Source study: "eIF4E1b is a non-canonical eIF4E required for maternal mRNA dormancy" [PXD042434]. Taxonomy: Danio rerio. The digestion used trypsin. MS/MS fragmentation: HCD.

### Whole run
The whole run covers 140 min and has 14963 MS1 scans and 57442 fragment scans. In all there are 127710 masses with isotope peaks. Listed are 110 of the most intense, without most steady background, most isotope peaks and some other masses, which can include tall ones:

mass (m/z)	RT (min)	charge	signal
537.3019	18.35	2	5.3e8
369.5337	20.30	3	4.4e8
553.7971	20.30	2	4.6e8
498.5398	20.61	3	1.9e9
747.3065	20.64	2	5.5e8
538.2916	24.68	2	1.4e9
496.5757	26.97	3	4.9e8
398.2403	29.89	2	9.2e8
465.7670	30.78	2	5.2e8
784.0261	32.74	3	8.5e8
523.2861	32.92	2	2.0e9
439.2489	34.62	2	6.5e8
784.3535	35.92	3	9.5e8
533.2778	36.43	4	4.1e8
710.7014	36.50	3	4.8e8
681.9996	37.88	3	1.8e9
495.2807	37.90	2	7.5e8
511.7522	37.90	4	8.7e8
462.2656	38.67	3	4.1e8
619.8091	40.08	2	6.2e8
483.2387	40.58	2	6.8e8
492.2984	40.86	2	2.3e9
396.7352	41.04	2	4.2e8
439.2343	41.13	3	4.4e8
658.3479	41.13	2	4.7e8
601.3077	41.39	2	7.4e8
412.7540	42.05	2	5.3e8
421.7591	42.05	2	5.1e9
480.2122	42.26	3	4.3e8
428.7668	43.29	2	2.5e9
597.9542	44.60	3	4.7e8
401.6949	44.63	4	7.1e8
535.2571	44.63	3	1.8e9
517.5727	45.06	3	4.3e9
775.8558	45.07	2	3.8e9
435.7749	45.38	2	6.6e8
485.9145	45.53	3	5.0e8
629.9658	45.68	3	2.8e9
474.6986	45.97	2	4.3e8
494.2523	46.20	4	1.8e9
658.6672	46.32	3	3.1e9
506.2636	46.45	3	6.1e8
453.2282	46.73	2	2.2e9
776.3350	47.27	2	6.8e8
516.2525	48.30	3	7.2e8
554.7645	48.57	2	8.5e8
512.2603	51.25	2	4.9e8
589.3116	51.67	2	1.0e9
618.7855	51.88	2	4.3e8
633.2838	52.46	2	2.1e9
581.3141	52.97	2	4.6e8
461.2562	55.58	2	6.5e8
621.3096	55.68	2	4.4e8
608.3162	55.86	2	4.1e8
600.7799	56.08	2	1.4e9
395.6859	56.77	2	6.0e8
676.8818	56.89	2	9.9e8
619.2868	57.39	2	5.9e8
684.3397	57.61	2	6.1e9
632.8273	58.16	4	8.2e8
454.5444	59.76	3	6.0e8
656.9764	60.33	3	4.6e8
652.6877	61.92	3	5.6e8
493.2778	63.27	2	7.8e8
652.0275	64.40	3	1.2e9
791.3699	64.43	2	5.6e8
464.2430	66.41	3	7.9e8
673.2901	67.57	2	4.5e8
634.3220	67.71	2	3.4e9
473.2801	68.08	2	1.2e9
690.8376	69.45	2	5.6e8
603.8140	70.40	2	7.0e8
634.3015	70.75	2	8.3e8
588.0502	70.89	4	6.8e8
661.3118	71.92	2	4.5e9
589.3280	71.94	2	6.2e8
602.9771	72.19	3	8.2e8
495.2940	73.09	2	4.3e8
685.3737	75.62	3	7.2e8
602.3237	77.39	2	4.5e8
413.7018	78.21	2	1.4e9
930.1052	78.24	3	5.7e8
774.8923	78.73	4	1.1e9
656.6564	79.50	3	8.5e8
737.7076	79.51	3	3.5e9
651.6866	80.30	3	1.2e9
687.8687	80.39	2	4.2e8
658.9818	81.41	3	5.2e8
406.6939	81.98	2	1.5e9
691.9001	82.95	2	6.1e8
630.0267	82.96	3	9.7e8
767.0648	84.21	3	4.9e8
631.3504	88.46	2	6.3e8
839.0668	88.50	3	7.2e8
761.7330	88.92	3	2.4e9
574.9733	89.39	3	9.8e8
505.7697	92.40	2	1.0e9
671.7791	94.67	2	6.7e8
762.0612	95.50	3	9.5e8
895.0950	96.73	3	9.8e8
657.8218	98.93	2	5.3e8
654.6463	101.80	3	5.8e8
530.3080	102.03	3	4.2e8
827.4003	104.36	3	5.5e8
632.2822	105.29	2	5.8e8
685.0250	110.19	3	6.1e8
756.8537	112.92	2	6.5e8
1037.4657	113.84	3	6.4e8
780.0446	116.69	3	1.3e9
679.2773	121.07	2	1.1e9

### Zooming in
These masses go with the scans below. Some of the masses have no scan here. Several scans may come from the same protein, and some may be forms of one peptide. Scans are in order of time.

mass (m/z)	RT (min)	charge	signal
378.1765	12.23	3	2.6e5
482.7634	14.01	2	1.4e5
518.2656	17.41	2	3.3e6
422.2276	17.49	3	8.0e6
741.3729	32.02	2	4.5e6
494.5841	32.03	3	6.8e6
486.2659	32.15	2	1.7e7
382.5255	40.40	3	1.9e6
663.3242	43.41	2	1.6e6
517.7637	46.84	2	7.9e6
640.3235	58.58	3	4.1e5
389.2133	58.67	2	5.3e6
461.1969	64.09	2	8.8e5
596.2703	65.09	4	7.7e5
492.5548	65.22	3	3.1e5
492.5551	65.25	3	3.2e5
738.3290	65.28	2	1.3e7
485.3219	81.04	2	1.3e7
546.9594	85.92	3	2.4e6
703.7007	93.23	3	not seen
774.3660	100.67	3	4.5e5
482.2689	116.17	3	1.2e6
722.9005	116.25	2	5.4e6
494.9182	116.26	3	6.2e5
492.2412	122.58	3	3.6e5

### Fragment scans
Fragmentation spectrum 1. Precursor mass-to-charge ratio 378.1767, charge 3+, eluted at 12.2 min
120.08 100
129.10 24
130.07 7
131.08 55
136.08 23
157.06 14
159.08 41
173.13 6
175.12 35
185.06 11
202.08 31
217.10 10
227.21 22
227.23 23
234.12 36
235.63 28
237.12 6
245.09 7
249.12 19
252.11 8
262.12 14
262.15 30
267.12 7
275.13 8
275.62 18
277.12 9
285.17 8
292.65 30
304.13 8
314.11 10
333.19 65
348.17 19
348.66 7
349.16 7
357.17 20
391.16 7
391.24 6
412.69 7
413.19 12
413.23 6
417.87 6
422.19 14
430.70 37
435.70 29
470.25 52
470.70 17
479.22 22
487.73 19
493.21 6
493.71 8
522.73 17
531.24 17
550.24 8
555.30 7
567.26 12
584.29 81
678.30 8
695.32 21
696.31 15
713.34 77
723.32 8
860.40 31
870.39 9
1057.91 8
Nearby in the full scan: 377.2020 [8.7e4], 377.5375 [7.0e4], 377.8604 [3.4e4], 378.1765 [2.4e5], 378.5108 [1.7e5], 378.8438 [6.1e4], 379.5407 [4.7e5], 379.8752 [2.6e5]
Fragment ions:
- imm(F), 120.08
- a2, 131.08
- b2, 159.08
- y1, 175.12
- internal-SN, 202.08
- internal-NF-CO, 234.12
- y4 2+, 235.63
- internal-FE-CO, 249.12
- internal-NH, 252.11
- internal-NF, 262.12
- y2, 262.15
- internal-FE, 277.12
- y5 2+, 292.65
- y3, 333.19
- y6-H2O 2+, 348.17
- y6-NH3 2+, 348.66
- y6 2+, 357.17
- internal-NFE, 391.16
- y7-NH3 2+, 422.19
- y7 2+, 430.70
- y4, 470.25
- b9-H2O 2+, 470.70
- y8-NH3 2+, 479.22
- y8 2+, 487.73
- y9-NH3 2+, 522.73
- y9 2+, 531.24
- y5-NH3, 567.26
- y5, 584.29
- y6-H2O, 695.32
- y6-NH3, 696.31
- y6, 713.34
- y7, 860.40
Putative IDs: {"ASNFENHASR": 0.99}
Source protein: Vinculin (vcla, B3DI32)

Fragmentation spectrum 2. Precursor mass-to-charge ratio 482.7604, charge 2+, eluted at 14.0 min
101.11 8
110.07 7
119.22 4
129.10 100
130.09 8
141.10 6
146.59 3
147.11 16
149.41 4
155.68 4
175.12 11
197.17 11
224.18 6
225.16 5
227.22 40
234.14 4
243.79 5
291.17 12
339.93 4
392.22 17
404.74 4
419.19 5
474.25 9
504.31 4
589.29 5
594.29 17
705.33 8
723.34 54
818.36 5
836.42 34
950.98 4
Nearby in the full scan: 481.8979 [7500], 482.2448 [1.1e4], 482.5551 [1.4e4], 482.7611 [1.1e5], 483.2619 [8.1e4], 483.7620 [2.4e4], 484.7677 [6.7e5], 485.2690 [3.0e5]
Fragment ions:
- a1, 101.11
- y1-H2O, 129.10
- y1-NH3, 130.09
- y1, 147.11
- b2-H2O, 224.18
- b2-NH3, 225.16
- y2, 234.14
- y3, 291.17
- y4, 392.22
- parent-NH3 2+, 474.25
- y6, 594.29
- y7-H2O, 705.33
- y7, 723.34
- y8, 836.42
Putative IDs: {"KLEAMTGSK": 0.99}
Source protein: a variant or close relative of Vinculin (vcla, B3DI32)

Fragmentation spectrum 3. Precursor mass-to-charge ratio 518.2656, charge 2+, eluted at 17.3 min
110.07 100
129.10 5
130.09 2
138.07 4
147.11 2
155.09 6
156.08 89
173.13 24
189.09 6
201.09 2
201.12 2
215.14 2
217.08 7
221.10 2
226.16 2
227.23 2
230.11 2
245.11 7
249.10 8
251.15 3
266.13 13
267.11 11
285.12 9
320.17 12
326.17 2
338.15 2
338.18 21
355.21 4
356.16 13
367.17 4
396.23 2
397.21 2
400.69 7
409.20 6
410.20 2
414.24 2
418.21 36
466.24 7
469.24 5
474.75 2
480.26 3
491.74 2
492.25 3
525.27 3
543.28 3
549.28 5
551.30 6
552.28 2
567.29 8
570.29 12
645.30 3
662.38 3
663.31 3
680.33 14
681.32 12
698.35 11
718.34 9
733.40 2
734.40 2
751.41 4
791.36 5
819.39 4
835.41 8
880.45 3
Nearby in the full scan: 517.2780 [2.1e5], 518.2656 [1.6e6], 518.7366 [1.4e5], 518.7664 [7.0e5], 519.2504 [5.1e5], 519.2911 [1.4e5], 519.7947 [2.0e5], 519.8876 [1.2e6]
Fragment ions:
- imm(H), 110.07
- y1-H2O, 138.07
- y1, 156.08
- a2, 173.13
- internal-AE, 201.09
- b2, 201.12
- internal-TI, 215.14
- internal-QT, 230.11
- internal-LH, 251.15
- internal-HQ, 266.13
- y2-H2O, 267.11
- y2, 285.12
- b3-H2O, 320.17
- y3-H2O, 338.15
- b3, 338.18
- y3, 356.16
- internal-HQT, 367.17
- y7-H2O 2+, 409.20
- internal-QTIA, 414.24
- y7 2+, 418.21
- b4, 466.24
- y4, 469.24
- y8 2+, 474.75
- internal-LHQT, 480.26
- b5-H2O, 549.28
- y5-H2O, 552.28
- b5, 567.29
- y5, 570.29
- y6-H2O, 680.33
- y6-NH3, 681.32
- y6, 698.35
- b7-H2O, 733.40
- b7, 751.41
- y7, 835.41
- b8, 880.45
Putative IDs: {"SLHQTIAEH": 0.99}
Source protein: Annexin (anxa2a, Q804G9)

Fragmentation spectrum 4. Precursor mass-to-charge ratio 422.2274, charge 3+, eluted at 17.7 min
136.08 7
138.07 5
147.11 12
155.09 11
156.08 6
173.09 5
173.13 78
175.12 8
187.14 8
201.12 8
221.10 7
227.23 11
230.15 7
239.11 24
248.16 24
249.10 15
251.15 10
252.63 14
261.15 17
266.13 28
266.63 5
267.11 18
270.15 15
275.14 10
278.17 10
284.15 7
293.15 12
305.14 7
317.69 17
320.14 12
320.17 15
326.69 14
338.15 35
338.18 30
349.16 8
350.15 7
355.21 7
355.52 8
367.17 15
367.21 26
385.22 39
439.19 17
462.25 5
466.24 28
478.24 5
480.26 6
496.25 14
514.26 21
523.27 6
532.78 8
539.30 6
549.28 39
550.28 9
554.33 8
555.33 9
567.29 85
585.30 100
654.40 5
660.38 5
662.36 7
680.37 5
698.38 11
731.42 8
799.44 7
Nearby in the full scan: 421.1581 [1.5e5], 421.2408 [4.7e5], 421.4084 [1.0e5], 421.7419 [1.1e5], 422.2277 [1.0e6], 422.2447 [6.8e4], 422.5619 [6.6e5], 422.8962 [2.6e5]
Relative to scan 3, this peptide measures about 229.14 Da heavier. Recurring here: scan 3's b2, b3, b4 and b5. Moved by the same mass: that scan's y1 to 385.22 (y3 here), y2 to 514.26 (y4 here), y3 to 585.30 (y5 here), y4 to 698.38 (y6 here), y5 to 799.44 (y7 here).
Fragment ions:
- y1, 147.11
- a2, 173.13
- b2, 201.12
- internal-HT-H2O, 221.10
- y2-H2O, 230.15
- internal-HT, 239.11
- y2, 248.16
- internal-EH-H2O, 249.10
- internal-LH, 251.15
- internal-HQ, 266.13
- internal-EH, 267.11
- b5-H2O 2+, 275.14
- b5 2+, 284.15
- y5 2+, 293.15
- internal-AEH-H2O, 320.14
- b3-H2O, 320.17
- internal-AEH, 338.15
- b3, 338.18
- internal-HQT-H2O, 349.16
- y9 3+, 355.52
- internal-HQT, 367.17
- y3-H2O, 367.21
- y3, 385.22
- internal-AEHT, 439.19
- b4, 466.24
- internal-LHQT, 480.26
- y4-H2O, 496.25
- y4, 514.26
- y9 2+, 532.78
- a5, 539.30
- b5-H2O, 549.28
- b5, 567.29
- y5, 585.30
- b6-H2O, 662.36
- b6, 680.37
- y6, 698.38
- y7, 799.44
Putative IDs: {"SLHQTIAEHTK": 0.99}
Source protein: Annexin (anxa2a, Q804G9)

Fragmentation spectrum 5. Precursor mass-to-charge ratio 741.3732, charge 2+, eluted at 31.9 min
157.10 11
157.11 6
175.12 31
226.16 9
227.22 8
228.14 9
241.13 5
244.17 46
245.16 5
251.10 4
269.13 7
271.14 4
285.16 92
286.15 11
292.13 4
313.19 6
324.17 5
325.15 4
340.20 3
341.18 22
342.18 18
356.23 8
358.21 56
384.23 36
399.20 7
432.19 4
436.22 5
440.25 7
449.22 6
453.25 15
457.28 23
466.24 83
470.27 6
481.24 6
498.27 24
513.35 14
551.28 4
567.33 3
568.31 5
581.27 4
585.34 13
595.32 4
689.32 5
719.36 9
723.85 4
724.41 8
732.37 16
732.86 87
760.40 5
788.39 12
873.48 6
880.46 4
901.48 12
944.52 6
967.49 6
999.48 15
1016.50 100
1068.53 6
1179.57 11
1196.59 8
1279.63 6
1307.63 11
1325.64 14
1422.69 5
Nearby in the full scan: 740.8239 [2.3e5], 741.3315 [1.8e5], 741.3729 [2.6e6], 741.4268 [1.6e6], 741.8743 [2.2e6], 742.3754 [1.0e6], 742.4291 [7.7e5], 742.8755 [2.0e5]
Fragment ions:
- y1-H2O, 157.11
- y1, 175.12
- b2-NH3, 269.13
- b2, 286.15
- internal-YQ, 292.13
- y3-NH3, 449.22
- y3, 466.24
- y4, 581.27
- b6, 689.32
- parent-H2O 2+, 732.37
- parent-NH3 2+, 732.86
- a7, 760.40
- b7, 788.39
- a8, 873.48
- y7, 880.46
- b8, 901.48
- y8, 967.49
- b9-NH3, 999.48
- b9, 1016.50
- y9, 1068.53
- b10, 1179.57
- y10, 1196.59
- a11, 1279.63
- b11, 1307.63
- y11, 1325.64
Putative IDs: {"REQTSSVIDYQR": 0.99}
Source protein: Annexin (anxa2a, Q804G9)

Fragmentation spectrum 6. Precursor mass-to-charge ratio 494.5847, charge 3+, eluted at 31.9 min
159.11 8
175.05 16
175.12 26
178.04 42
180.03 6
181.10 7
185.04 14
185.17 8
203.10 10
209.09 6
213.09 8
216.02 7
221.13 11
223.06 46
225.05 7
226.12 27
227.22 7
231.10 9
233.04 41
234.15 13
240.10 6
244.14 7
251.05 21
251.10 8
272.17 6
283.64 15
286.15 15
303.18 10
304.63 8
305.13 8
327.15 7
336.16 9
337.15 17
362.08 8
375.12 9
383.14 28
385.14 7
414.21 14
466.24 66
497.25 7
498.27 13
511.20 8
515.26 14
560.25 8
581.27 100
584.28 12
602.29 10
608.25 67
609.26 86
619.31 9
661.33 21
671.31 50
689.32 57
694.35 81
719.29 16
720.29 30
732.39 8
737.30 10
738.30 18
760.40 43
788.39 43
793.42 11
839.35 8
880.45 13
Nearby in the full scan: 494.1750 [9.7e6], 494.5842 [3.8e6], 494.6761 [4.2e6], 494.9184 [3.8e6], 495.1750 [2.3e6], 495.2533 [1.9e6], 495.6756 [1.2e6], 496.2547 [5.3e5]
The same neutral mass as scan 5, at another charge and at about the same time. The peaks in common include scan 5's b2, b6, b7, y1, y3, y4 and y7.
Fragment ions:
- y1, 175.12
- b2, 286.15
- y2, 303.18
- b6-H2O 2+, 336.16
- b3, 414.21
- y3, 466.24
- b4-H2O, 497.25
- b4, 515.26
- y4, 581.27
- b5-H2O, 584.28
- b5, 602.29
- a6, 661.33
- b6-H2O, 671.31
- b6, 689.32
- y5, 694.35
- a7, 760.40
- b7, 788.39
- y6, 793.42
- y7, 880.45
Putative IDs: {"REQTSSVIDYQR": 0.99}
Source protein: Annexin (anxa2a, Q804G9)

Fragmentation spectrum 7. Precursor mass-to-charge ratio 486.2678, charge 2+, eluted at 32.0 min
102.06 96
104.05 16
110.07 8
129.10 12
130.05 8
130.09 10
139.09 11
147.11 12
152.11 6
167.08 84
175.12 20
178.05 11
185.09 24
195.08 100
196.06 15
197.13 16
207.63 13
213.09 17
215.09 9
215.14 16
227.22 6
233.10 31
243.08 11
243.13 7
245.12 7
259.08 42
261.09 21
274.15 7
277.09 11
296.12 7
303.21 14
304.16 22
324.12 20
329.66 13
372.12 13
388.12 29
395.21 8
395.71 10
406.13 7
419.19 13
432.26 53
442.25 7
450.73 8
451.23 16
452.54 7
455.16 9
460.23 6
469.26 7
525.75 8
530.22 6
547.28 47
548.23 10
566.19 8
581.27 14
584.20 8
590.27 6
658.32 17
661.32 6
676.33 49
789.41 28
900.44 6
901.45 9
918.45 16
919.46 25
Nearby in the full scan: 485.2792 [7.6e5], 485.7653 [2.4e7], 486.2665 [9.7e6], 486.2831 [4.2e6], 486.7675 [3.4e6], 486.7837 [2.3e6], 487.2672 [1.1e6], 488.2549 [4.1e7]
Fragment ions: none
Putative IDs: unidentified
Seems to contain ions of: EM(+15.99)EMELEDERK (3+), giving y1 147.11, b2 277.09, y2 303.21, b3 406.13, y3 432.26, y4 547.28, y5 676.33, y6 789.41, y7 918.45

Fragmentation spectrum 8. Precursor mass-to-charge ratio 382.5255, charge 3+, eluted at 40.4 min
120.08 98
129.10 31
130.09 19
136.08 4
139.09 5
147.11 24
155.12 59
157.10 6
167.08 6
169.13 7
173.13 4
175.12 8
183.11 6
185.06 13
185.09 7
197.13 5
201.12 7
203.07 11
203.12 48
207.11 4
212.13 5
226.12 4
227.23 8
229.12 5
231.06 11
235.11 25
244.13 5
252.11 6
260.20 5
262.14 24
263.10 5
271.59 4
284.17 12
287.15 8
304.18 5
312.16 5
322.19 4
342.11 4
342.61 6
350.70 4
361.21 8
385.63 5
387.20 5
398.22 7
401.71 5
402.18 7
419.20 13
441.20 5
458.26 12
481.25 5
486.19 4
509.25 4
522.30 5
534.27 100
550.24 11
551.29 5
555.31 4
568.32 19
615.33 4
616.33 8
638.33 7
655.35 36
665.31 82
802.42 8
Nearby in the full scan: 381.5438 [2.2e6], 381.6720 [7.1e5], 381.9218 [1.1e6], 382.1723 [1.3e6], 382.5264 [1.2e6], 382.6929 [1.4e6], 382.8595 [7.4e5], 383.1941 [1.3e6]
Fragment ions:
- imm(F), 120.08
- y1-H2O, 129.10
- y1-NH3, 130.09
- y1, 147.11
- a2, 201.12
- b2, 229.12
- y2, 284.17
- y3, 398.22
- y7 2+, 401.71
- y5-NH3, 551.29
- y5, 568.32
- y6-NH3, 638.33
- y6, 655.35
- y7, 802.42
Putative IDs: {"LDDFSGLNHK": 0.99}
Source protein: Ubiquitin-like domain-containing CTD phosphatase 1 (ublcp1, Q6DI37)

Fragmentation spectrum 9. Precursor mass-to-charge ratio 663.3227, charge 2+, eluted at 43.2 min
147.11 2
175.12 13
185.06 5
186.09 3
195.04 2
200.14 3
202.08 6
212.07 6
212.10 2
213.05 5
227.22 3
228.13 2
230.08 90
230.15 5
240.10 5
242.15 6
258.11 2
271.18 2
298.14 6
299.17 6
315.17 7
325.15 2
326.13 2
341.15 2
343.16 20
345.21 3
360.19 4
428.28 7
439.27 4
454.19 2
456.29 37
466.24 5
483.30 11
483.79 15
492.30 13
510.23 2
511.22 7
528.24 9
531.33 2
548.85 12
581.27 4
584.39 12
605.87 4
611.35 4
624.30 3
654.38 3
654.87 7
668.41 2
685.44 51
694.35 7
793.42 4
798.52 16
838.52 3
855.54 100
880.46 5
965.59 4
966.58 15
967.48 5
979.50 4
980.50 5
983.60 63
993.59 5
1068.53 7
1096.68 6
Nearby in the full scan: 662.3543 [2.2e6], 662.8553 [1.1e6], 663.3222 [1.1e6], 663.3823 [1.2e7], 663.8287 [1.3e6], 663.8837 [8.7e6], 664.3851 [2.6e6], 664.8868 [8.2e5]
Compared with scan 5, the neutral mass is about 156.10 Da lighter. The peaks in common include that scan's y1, y3, y4, y7 and y9.
Fragment ions:
- y1, 175.12
- b2-H2O, 240.10
- b2, 258.11
- b3-H2O, 341.15
- y3, 466.24
- y4, 581.27
- y5, 694.35
- y6, 793.42
- y7, 880.46
- y9, 1068.53
Putative IDs: {"EQTSSVIDYQR": 0.90}
Source protein: Annexin (anxa2a, Q804G9)

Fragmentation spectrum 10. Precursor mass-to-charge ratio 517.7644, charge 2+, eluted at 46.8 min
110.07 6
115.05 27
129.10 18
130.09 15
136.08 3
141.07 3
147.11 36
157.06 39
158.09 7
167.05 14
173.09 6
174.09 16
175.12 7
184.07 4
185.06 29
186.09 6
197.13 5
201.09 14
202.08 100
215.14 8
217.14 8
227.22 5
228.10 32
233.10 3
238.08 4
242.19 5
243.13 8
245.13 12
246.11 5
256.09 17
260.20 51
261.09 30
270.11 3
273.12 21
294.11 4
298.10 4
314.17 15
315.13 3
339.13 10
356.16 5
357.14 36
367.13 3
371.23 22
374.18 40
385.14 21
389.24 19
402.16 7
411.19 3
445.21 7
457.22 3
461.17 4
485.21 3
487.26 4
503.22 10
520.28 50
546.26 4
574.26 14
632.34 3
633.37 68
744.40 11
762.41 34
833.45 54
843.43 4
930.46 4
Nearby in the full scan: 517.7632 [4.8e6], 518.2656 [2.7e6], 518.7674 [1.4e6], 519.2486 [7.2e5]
Fragment ions:
- y1-H2O, 129.10
- y1-NH3, 130.09
- y1, 147.11
- internal-NA-CO, 158.09
- internal-AE-CO, 173.09
- a2, 174.09
- b2-H2O, 184.07
- b2-NH3, 185.06
- internal-NA, 186.09
- internal-AE, 201.09
- b2, 202.08
- internal-EI-CO, 215.14
- internal-IM-CO, 217.14
- internal-ME-CO, 233.10
- y2-H2O, 242.19
- internal-EI, 243.13
- internal-IM, 245.13
- b3-NH3, 256.09
- y2, 260.20
- internal-ME, 261.09
- b3, 273.12
- internal-AEI, 314.17
- internal-NAE, 315.13
- internal-EIM-H2O, 356.16
- y3-H2O, 371.23
- internal-EIM, 374.18
- b4-NH3, 385.14
- y3, 389.24
- b4, 402.16
- internal-AEIM, 445.21
- internal-IMEI, 487.26
- internal-EIME, 503.22
- y4, 520.28
- y5, 633.37
- y6-H2O, 744.40
- y6, 762.41
- y7, 833.45
- y8-NH3, 930.46
Putative IDs: {"SNAEIMEIK": 0.99}
Source protein: Annexin (anxa2a, Q804G9)

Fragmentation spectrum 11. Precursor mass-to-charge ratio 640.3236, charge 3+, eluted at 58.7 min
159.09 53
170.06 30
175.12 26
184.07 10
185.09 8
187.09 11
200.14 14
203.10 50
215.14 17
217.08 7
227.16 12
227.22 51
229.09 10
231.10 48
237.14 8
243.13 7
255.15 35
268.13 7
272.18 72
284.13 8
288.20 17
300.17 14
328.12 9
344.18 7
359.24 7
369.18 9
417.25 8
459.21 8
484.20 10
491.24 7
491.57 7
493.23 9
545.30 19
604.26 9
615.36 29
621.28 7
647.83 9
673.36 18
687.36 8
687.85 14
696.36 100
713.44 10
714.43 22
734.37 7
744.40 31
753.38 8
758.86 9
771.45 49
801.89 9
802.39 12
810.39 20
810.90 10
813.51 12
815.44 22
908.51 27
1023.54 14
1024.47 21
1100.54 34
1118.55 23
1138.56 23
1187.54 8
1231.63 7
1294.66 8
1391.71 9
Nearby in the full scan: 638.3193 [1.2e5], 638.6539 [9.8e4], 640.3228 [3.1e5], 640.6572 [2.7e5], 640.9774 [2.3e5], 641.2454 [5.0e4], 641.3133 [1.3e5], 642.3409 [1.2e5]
Fragment ions:
- imm(W), 159.09
- y1, 175.12
- internal-NN, 229.09
- a2, 272.18
- y2, 288.20
- b2, 300.17
- y3, 359.24
- internal-PGVD, 369.18
- internal-PGVDD, 484.20
- y6, 615.36
- y13 2+, 647.83
- y14-H2O 2+, 687.36
- y14 2+, 696.36
- y7, 714.43
- y15 2+, 753.38
- y8, 771.45
- y16-NH3 2+, 801.89
- y16-NH3 2+ 13C, 802.39
- y9, 908.51
- y10, 1023.54
- y11, 1138.56
- y13, 1294.66
- y14, 1391.71
Putative IDs: {"WINNPGVDDHGVGQAAIR": 0.99}
Source protein: Vinculin (vcla, B3DI32)

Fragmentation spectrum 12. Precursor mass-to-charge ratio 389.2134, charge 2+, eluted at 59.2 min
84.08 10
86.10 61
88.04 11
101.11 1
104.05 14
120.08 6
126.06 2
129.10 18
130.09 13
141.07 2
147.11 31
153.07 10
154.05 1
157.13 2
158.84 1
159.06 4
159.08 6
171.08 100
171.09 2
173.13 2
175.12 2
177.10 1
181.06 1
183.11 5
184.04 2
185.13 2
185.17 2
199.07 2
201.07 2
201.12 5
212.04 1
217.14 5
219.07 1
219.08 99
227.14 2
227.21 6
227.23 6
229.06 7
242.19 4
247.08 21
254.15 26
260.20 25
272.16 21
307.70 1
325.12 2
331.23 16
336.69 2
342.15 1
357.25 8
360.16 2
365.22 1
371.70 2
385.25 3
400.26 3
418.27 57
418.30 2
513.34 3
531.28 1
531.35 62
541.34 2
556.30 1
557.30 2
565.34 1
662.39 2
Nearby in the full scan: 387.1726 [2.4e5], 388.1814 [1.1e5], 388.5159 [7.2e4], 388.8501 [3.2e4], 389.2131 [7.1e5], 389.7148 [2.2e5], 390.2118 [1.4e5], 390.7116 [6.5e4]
Fragment ions:
- imm(K-NH3), 84.08
- imm(L/I), 86.10
- a1, 88.04
- imm(K), 101.11
- imm(M), 104.05
- y1-H2O, 129.10
- y1-NH3, 130.09
- internal-SA-H2O, 141.07
- y1, 147.11
- internal-AL-CO, 157.13
- internal-SA, 159.08
- internal-AL, 185.13
- y4-NH3 2+, 201.12
- a2, 219.08
- b2-H2O, 229.06
- y2-H2O, 242.19
- b2, 247.08
- internal-ISA-H2O, 254.15
- y2, 260.20
- internal-ISA, 272.16
- y3, 331.23
- b3-H2O, 342.15
- b3, 360.16
- internal-ISAL, 385.25
- y4-H2O, 400.26
- y4, 418.27
- y5-H2O, 513.34
- y5, 531.35
- y6, 662.39
Putative IDs: {"DMISALK": 0.99}
Source protein: Annexin (anxa2a, Q804G9)

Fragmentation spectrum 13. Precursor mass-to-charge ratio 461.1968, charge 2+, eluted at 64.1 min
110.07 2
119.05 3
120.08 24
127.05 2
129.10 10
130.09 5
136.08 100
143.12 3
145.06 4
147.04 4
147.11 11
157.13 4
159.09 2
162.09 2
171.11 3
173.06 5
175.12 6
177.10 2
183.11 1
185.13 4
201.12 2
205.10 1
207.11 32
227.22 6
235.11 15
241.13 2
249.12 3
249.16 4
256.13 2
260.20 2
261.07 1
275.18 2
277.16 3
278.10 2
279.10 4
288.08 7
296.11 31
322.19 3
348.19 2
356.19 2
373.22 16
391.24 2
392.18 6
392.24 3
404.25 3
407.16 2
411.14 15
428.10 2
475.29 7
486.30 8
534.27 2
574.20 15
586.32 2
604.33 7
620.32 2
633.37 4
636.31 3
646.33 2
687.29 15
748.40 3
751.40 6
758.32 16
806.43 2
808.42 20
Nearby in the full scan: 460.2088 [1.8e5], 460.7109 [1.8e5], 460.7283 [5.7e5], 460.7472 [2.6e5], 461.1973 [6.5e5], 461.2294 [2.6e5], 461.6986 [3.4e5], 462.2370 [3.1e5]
Fragment ions:
- y1-H2O, 129.10
- y1-NH3, 130.09
- imm(Y), 136.08
- y1, 147.11
- internal-AL-CO, 157.13
- internal-AL, 185.13
- a2, 207.11
- b2, 235.11
- internal-LY-CO, 249.16
- internal-LY, 277.16
- y2-H2O, 278.10
- internal-YD, 279.10
- y2, 296.11
- b3, 348.19
- internal-LYD, 392.18
- y3, 411.14
- internal-YDC[+45.9877], 428.10
- y4, 574.20
- y5, 687.29
- y6, 758.32
Putative IDs: {"YALYDC[+45.9877]K": 0.90}
Source protein: Cfl1 protein (cfl1l, Q7ZWD8)

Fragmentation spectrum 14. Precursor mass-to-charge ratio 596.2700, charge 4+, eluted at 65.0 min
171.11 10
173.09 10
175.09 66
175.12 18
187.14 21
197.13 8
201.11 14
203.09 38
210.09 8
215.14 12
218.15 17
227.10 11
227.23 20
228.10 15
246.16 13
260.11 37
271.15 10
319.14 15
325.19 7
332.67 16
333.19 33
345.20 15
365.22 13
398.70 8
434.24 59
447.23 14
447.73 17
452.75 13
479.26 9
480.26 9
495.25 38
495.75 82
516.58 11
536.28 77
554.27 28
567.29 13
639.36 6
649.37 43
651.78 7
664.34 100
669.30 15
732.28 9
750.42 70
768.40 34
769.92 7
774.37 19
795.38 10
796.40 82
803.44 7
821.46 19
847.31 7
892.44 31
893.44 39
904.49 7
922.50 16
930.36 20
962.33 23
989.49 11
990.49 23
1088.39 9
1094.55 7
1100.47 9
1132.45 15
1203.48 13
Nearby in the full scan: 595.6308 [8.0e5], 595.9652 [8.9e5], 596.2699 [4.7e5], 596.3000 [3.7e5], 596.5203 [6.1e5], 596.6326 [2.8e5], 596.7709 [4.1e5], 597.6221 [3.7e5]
Fragment ions: none
Putative IDs: unidentified
Seems to contain ions of: GGRPGEIEPPMPSFTGR (3+), giving y1 175.12, b3 271.15, b6 554.27, y5 567.29, y6 664.34, y7 795.38, b8 796.40, y8 892.44, y9 989.49, b10 990.49

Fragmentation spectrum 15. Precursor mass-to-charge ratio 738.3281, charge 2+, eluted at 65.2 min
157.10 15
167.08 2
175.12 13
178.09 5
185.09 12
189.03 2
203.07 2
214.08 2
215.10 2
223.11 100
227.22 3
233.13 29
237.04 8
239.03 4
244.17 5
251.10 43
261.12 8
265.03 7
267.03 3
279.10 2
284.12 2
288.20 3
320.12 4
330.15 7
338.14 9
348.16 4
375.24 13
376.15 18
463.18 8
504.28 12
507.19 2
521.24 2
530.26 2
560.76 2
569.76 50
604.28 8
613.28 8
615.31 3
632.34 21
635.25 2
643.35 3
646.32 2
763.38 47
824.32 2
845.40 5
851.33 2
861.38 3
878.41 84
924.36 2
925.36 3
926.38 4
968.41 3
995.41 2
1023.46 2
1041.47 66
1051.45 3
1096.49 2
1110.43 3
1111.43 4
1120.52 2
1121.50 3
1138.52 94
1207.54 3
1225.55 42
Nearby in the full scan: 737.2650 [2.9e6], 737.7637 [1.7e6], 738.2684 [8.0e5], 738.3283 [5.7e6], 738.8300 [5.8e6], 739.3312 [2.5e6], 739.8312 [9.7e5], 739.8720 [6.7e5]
Fragment ions:
- internal-SP-CO, 157.10
- internal-SP-H2O, 167.08
- y1, 175.12
- internal-SP, 185.09
- a2, 223.11
- internal-PY-CO, 233.13
- b2, 251.10
- internal-PY, 261.12
- internal-YD, 279.10
- y2, 288.20
- b3-H2O, 320.12
- internal-YSP-H2O, 330.15
- b3, 338.14
- internal-YSP, 348.16
- y3, 375.24
- internal-PYD, 376.15
- internal-SPYD, 463.18
- y4, 504.28
- internal-PYDM, 507.19
- y8 2+, 521.24
- y9-H2O 2+, 560.76
- y9 2+, 569.76
- y10-H2O 2+, 604.28
- y10 2+, 613.28
- y5-NH3, 615.31
- y5, 632.34
- internal-PYDMQ, 635.25
- y6, 763.38
- y7-NH3, 861.38
- y7, 878.41
- y8-H2O, 1023.46
- y8, 1041.47
- y9-H2O, 1120.52
- y9-NH3, 1121.50
- y9, 1138.52
- y10-H2O, 1207.54
- y10, 1225.55
Putative IDs: {"SYSPYDMQESIR": 0.99}
Source protein: Annexin (anxa2a, Q804G9)

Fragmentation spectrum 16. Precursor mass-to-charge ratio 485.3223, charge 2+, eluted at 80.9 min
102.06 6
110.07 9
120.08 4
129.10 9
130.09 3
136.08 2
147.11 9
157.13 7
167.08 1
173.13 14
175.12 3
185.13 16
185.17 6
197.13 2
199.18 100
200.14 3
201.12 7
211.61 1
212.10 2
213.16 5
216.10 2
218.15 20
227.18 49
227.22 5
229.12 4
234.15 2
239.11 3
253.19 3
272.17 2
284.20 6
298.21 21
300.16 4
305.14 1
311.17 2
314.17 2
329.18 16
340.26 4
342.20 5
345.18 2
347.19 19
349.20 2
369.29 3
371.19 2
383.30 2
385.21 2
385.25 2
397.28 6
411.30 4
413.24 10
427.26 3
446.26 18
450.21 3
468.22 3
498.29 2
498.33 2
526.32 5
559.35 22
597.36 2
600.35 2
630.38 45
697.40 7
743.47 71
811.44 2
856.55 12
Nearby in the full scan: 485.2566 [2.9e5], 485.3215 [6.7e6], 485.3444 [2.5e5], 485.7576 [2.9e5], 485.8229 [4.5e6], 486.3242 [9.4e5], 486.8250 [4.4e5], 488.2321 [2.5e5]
Fragment ions:
- imm(E), 102.06
- y1-H2O, 129.10
- y1-NH3, 130.09
- y1, 147.11
- internal-LA-CO, 157.13
- internal-LA, 185.13
- internal-LV-CO, 185.17
- a2, 199.18
- y2-H2O, 200.14
- y2-NH3, 201.12
- internal-LV, 213.16
- y2, 218.15
- b2, 227.18
- internal-VE, 229.12
- internal-ALV, 284.20
- internal-LLA, 298.21
- internal-VEA, 300.16
- y3-H2O, 329.18
- b3, 340.26
- internal-LVE, 342.20
- y3, 347.19
- a4, 383.30
- internal-LALV, 397.28
- b4, 411.30
- internal-ALVE, 413.24
- y4, 446.26
- y5, 559.35
- y6, 630.38
- y7, 743.47
- y8, 856.55
Putative IDs: {"LLLALVEAK": 0.99}
Source protein: Annexin (anxa2a, Q804G9)

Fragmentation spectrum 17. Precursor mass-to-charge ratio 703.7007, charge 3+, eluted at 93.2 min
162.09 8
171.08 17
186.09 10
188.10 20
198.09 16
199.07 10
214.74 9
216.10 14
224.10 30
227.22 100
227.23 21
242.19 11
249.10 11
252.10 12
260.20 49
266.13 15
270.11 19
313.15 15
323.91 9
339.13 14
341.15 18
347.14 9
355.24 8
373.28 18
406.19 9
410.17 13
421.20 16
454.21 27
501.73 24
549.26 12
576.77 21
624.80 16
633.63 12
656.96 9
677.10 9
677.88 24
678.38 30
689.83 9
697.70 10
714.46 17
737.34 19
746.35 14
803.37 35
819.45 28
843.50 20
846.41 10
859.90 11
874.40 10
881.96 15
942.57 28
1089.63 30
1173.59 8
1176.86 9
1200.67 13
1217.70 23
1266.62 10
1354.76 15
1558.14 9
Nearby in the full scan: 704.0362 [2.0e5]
Fragment ions:
- internal-AN, 186.09
- a2, 188.10
- b2-H2O, 198.09
- b2-NH3, 199.07
- b2, 216.10
- y2-H2O, 242.19
- y2, 260.20
- internal-HQ, 266.13
- b3-NH3, 270.11
- b4-NH3, 341.15
- y3, 373.28
- internal-PWH, 421.20
- b5-H2O, 454.21
- b9-H2O 2+, 501.73
- internal-PWHQ, 549.26
- b11-H2O 2+, 624.80
- y11 2+, 677.88
- y11 2+ 13C, 678.38
- parent-H2O 3+, 697.70
- y6, 714.46
- b7-H2O, 737.34
- b13-H2O 2+, 746.35
- b14-H2O 2+, 803.37
- y13 2+, 819.45
- y7, 843.50
- b15-H2O 2+, 859.90
- b8-H2O, 874.40
- y8, 942.57
- y9, 1089.63
- y10-NH3, 1200.67
- y10, 1217.70
- y11, 1354.76
Putative IDs: {"QSAANPWHQFVENNLILK": 0.99}
Source protein: 3-phosphoinositide-dependent protein kinase 1 (pdpk1b, Q6NZV1)

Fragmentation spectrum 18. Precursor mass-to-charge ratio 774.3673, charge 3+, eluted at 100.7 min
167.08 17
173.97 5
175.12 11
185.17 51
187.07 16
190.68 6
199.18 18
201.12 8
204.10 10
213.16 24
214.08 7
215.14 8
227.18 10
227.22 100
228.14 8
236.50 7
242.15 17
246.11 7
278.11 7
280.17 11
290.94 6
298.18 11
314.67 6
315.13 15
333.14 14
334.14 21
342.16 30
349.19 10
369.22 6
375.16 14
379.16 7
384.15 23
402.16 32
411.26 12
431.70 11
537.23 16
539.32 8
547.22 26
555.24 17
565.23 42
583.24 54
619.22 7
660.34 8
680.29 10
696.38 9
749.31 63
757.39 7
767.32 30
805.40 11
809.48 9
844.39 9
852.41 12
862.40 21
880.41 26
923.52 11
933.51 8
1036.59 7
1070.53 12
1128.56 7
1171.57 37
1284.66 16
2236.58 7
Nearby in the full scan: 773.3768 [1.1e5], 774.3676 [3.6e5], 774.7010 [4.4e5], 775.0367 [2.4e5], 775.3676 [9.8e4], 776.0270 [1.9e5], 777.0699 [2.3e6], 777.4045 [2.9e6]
Fragment ions: none
Putative IDs: no peptide assigned

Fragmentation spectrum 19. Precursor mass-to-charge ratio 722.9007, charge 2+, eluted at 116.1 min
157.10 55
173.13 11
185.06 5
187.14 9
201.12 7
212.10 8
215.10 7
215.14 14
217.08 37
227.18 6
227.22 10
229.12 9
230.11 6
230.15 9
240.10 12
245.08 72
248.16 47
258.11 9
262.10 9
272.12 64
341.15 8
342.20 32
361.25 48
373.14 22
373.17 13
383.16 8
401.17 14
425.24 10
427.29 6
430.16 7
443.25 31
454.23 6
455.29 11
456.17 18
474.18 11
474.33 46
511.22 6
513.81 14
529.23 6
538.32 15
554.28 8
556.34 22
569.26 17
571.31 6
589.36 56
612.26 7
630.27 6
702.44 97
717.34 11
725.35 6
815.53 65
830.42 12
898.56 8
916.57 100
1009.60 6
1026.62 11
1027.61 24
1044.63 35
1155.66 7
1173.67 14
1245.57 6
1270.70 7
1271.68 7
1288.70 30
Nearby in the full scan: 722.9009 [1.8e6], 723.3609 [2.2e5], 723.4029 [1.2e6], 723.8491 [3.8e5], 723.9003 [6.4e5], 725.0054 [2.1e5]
Fragment ions:
- b2, 157.10
- internal-TI-CO, 187.14
- internal-ID-CO, 201.12
- internal-QT-H2O, 212.10
- internal-VD, 215.10
- internal-TI, 215.14
- internal-DE-CO, 217.08
- internal-II, 227.18
- internal-ID, 229.12
- internal-QT, 230.11
- y2-H2O, 230.15
- internal-EQ-H2O, 240.10
- internal-DE, 245.08
- y2, 248.16
- internal-EQ, 258.11
- b3, 272.12
- internal-IID, 342.20
- y3, 361.25
- internal-DEQ, 373.14
- a4, 373.17
- b4-H2O, 383.16
- b4, 401.17
- internal-TIID, 443.25
- internal-IIDI, 455.29
- internal-DEQT, 474.18
- y4, 474.33
- b5-H2O, 511.22
- y9-H2O 2+, 513.81
- b5, 529.23
- y5, 589.36
- b6-H2O, 612.26
- b6, 630.27
- y6, 702.44
- b7-H2O, 725.35
- y7, 815.53
- y8-H2O, 898.56
- y8, 916.57
- y9-H2O, 1026.62
- y9-NH3, 1027.61
- y9, 1044.63
- y10-H2O, 1155.66
- y10, 1173.67
- y11-H2O, 1270.70
- y11-NH3, 1271.68
- y11, 1288.70
Putative IDs: {"GVDEQTIIDILTK": 0.99}
Source protein: Annexin (anxa2a, Q804G9)

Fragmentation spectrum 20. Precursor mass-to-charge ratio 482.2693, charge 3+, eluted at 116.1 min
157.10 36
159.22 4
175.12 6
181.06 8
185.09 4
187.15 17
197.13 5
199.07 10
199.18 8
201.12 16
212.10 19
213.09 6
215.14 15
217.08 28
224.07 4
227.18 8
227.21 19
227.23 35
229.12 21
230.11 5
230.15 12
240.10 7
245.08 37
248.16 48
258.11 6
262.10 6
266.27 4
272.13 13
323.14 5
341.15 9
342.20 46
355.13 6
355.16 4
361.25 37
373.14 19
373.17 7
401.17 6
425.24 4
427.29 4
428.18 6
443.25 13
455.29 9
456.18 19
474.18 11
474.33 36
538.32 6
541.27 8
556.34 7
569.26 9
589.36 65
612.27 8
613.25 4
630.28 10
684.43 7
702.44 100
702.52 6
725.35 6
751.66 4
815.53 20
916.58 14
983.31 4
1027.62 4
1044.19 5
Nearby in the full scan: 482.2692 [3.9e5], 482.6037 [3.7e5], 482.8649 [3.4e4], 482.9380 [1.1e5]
The same neutral mass as scan 19, in a different charge state and at about the same time. Recurring here: scan 19's b6, y2, y3, y4, y5, y6, y7 and y8.
Fragment ions:
- b2, 157.10
- internal-TI-CO, 187.15
- internal-TI-H2O, 197.13
- internal-II-CO, 199.18
- internal-ID-CO, 201.12
- internal-QT-H2O, 212.10
- internal-TI, 215.14
- internal-DE-CO, 217.08
- internal-II, 227.18
- internal-ID, 229.12
- internal-QT, 230.11
- y2-H2O, 230.15
- internal-EQ-H2O, 240.10
- internal-DE, 245.08
- y2, 248.16
- internal-EQ, 258.11
- b3, 272.13
- internal-IID, 342.20
- internal-DEQ-H2O, 355.13
- y3, 361.25
- internal-DEQ, 373.14
- a4, 373.17
- b4, 401.17
- internal-TIID, 443.25
- internal-IIDI, 455.29
- internal-DEQT, 474.18
- y4, 474.33
- y5, 589.36
- b6-H2O, 612.27
- b6-NH3, 613.25
- b6, 630.28
- y6-H2O, 684.43
- y6, 702.44
- b7-H2O, 725.35
- y7, 815.53
- y8, 916.58
Putative IDs: {"GVDEQTIIDILTK": 0.99}
Source protein: Annexin (anxa2a, Q804G9)

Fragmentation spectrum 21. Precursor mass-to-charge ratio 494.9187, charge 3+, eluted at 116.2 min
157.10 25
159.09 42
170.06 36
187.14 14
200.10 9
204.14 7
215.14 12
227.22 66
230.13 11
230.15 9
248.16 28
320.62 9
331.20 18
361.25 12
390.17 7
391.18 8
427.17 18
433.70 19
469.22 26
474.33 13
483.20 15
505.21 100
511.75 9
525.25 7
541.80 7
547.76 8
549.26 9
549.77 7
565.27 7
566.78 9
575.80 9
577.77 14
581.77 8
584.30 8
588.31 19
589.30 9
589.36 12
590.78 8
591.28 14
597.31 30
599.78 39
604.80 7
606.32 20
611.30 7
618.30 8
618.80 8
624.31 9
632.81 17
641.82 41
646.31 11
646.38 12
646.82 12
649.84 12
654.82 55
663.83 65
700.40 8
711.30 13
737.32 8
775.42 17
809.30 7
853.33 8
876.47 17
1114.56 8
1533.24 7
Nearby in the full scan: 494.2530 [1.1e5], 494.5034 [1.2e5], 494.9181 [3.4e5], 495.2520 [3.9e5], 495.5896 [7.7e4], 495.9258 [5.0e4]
Compared with scan 19, the neutral mass is about 37.95 Da heavier. Shared peaks include scan 19's b2, y2, y3 and y4.
Fragment ions:
- b2, 157.10
- y2-H2O, 230.15
- y2, 248.16
- y3, 361.25
- y4, 474.33
- y9 2+, 541.80
- y10-H2O 2+, 597.31
- y10 2+, 606.32
- y11-H2O 2+, 654.82
- y11 2+, 663.83
Putative IDs: {"GVDEQTIIDILTK and a calcium ion in place of two protons (+37.947 Da), position not fixed by the fragments": 0.90}
Source protein: Annexin (anxa2a, Q804G9)

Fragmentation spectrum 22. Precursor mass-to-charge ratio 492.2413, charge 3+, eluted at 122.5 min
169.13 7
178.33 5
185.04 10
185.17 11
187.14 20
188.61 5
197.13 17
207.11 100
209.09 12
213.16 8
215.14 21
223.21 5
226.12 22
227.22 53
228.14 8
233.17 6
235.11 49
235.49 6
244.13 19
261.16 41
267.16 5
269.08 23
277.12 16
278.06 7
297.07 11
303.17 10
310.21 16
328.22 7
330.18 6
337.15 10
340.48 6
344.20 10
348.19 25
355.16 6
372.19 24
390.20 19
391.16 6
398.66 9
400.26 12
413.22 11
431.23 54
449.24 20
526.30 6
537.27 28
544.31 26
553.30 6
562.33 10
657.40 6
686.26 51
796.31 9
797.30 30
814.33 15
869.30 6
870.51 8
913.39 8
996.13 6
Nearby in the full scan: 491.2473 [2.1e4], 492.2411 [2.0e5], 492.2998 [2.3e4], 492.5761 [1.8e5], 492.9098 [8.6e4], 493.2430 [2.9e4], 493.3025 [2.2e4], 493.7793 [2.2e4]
Fragment ions:
- internal-LV-CO, 185.17
- internal-LT-CO, 187.14
- internal-LT-H2O, 197.13
- a2, 207.11
- internal-LV, 213.16
- internal-LT, 215.14
- internal-VQ, 228.14
- b2, 235.11
- y2-NH3, 244.13
- y2, 261.16
- internal-C[+45.9877]F-CO, 269.08
- internal-FE, 277.12
- internal-QC[+45.9877], 278.06
- internal-C[+45.9877]F, 297.07
- internal-LTL-H2O, 310.21
- internal-LTL, 328.22
- b3-H2O, 330.18
- b3, 348.19
- y3-H2O, 372.19
- y3, 390.20
- internal-FEN, 391.16
- y6-H2O 2+, 398.66
- b4-H2O, 431.23
- b4, 449.24
- y4, 537.27
- b5-H2O, 544.31
- b5, 562.33
- y5, 686.26
- y6-H2O, 796.31
- y6-NH3, 797.30
- y6, 814.33
- y7, 913.39
Putative IDs: {"SFLTLVQC[+45.9877]FENK": 0.90}
Source protein: Annexin (anxa2a, Q804G9)

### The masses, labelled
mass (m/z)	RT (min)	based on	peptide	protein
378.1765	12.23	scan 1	ASNFENHASR	vcla
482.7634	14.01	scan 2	KLEAMTGSK	a variant or close relative of vcla
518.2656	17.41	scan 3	SLHQTIAEH	anxa2a
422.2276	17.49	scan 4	SLHQTIAEHTK	anxa2a
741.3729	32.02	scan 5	REQTSSVIDYQR	anxa2a
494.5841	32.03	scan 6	REQTSSVIDYQR	anxa2a
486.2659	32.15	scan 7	unlabelled	-
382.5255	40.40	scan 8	LDDFSGLNHK	ublcp1
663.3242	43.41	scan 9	EQTSSVIDYQR	anxa2a
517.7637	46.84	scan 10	SNAEIMEIK	anxa2a
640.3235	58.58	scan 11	WINNPGVDDHGVGQAAIR	vcla
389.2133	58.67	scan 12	DMISALK	anxa2a
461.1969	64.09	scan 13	YALYDC[+45.9877]K	cfl1l
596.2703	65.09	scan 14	unlabelled	-
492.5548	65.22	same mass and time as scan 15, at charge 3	SYSPYDMQESIR	anxa2a
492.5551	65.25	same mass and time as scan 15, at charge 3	SYSPYDMQESIR	anxa2a
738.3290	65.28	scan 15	SYSPYDMQESIR	anxa2a
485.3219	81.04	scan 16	LLLALVEAK	anxa2a
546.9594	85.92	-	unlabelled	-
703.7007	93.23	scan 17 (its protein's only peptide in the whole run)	QSAANPWHQFVENNLILK	pdpk1b (rests on one peptide)
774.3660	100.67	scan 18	unlabelled	-
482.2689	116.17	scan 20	GVDEQTIIDILTK	anxa2a
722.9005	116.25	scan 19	GVDEQTIIDILTK	anxa2a
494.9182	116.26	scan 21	GVDEQTIIDILTK + a calcium ion in place of two protons (+37.947 Da) (site open)	anxa2a
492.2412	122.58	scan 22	SFLTLVQC[+45.9877]FENK	anxa2a

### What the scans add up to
- Scans 1, 2 and 11: 3 peptides of Vinculin (vcla, B3DI32) or of its close relatives.
- Scans 3, 4, 5, 6, 9, 10, 12, 15, 16, 19, 20, 21 and 22: 10 peptides of Annexin (anxa2a, Q804G9). These scans cover residues 48-60, 80-86, 134-142, 168-188, 232-243, 253-264 and 312-322 of its 337 residues.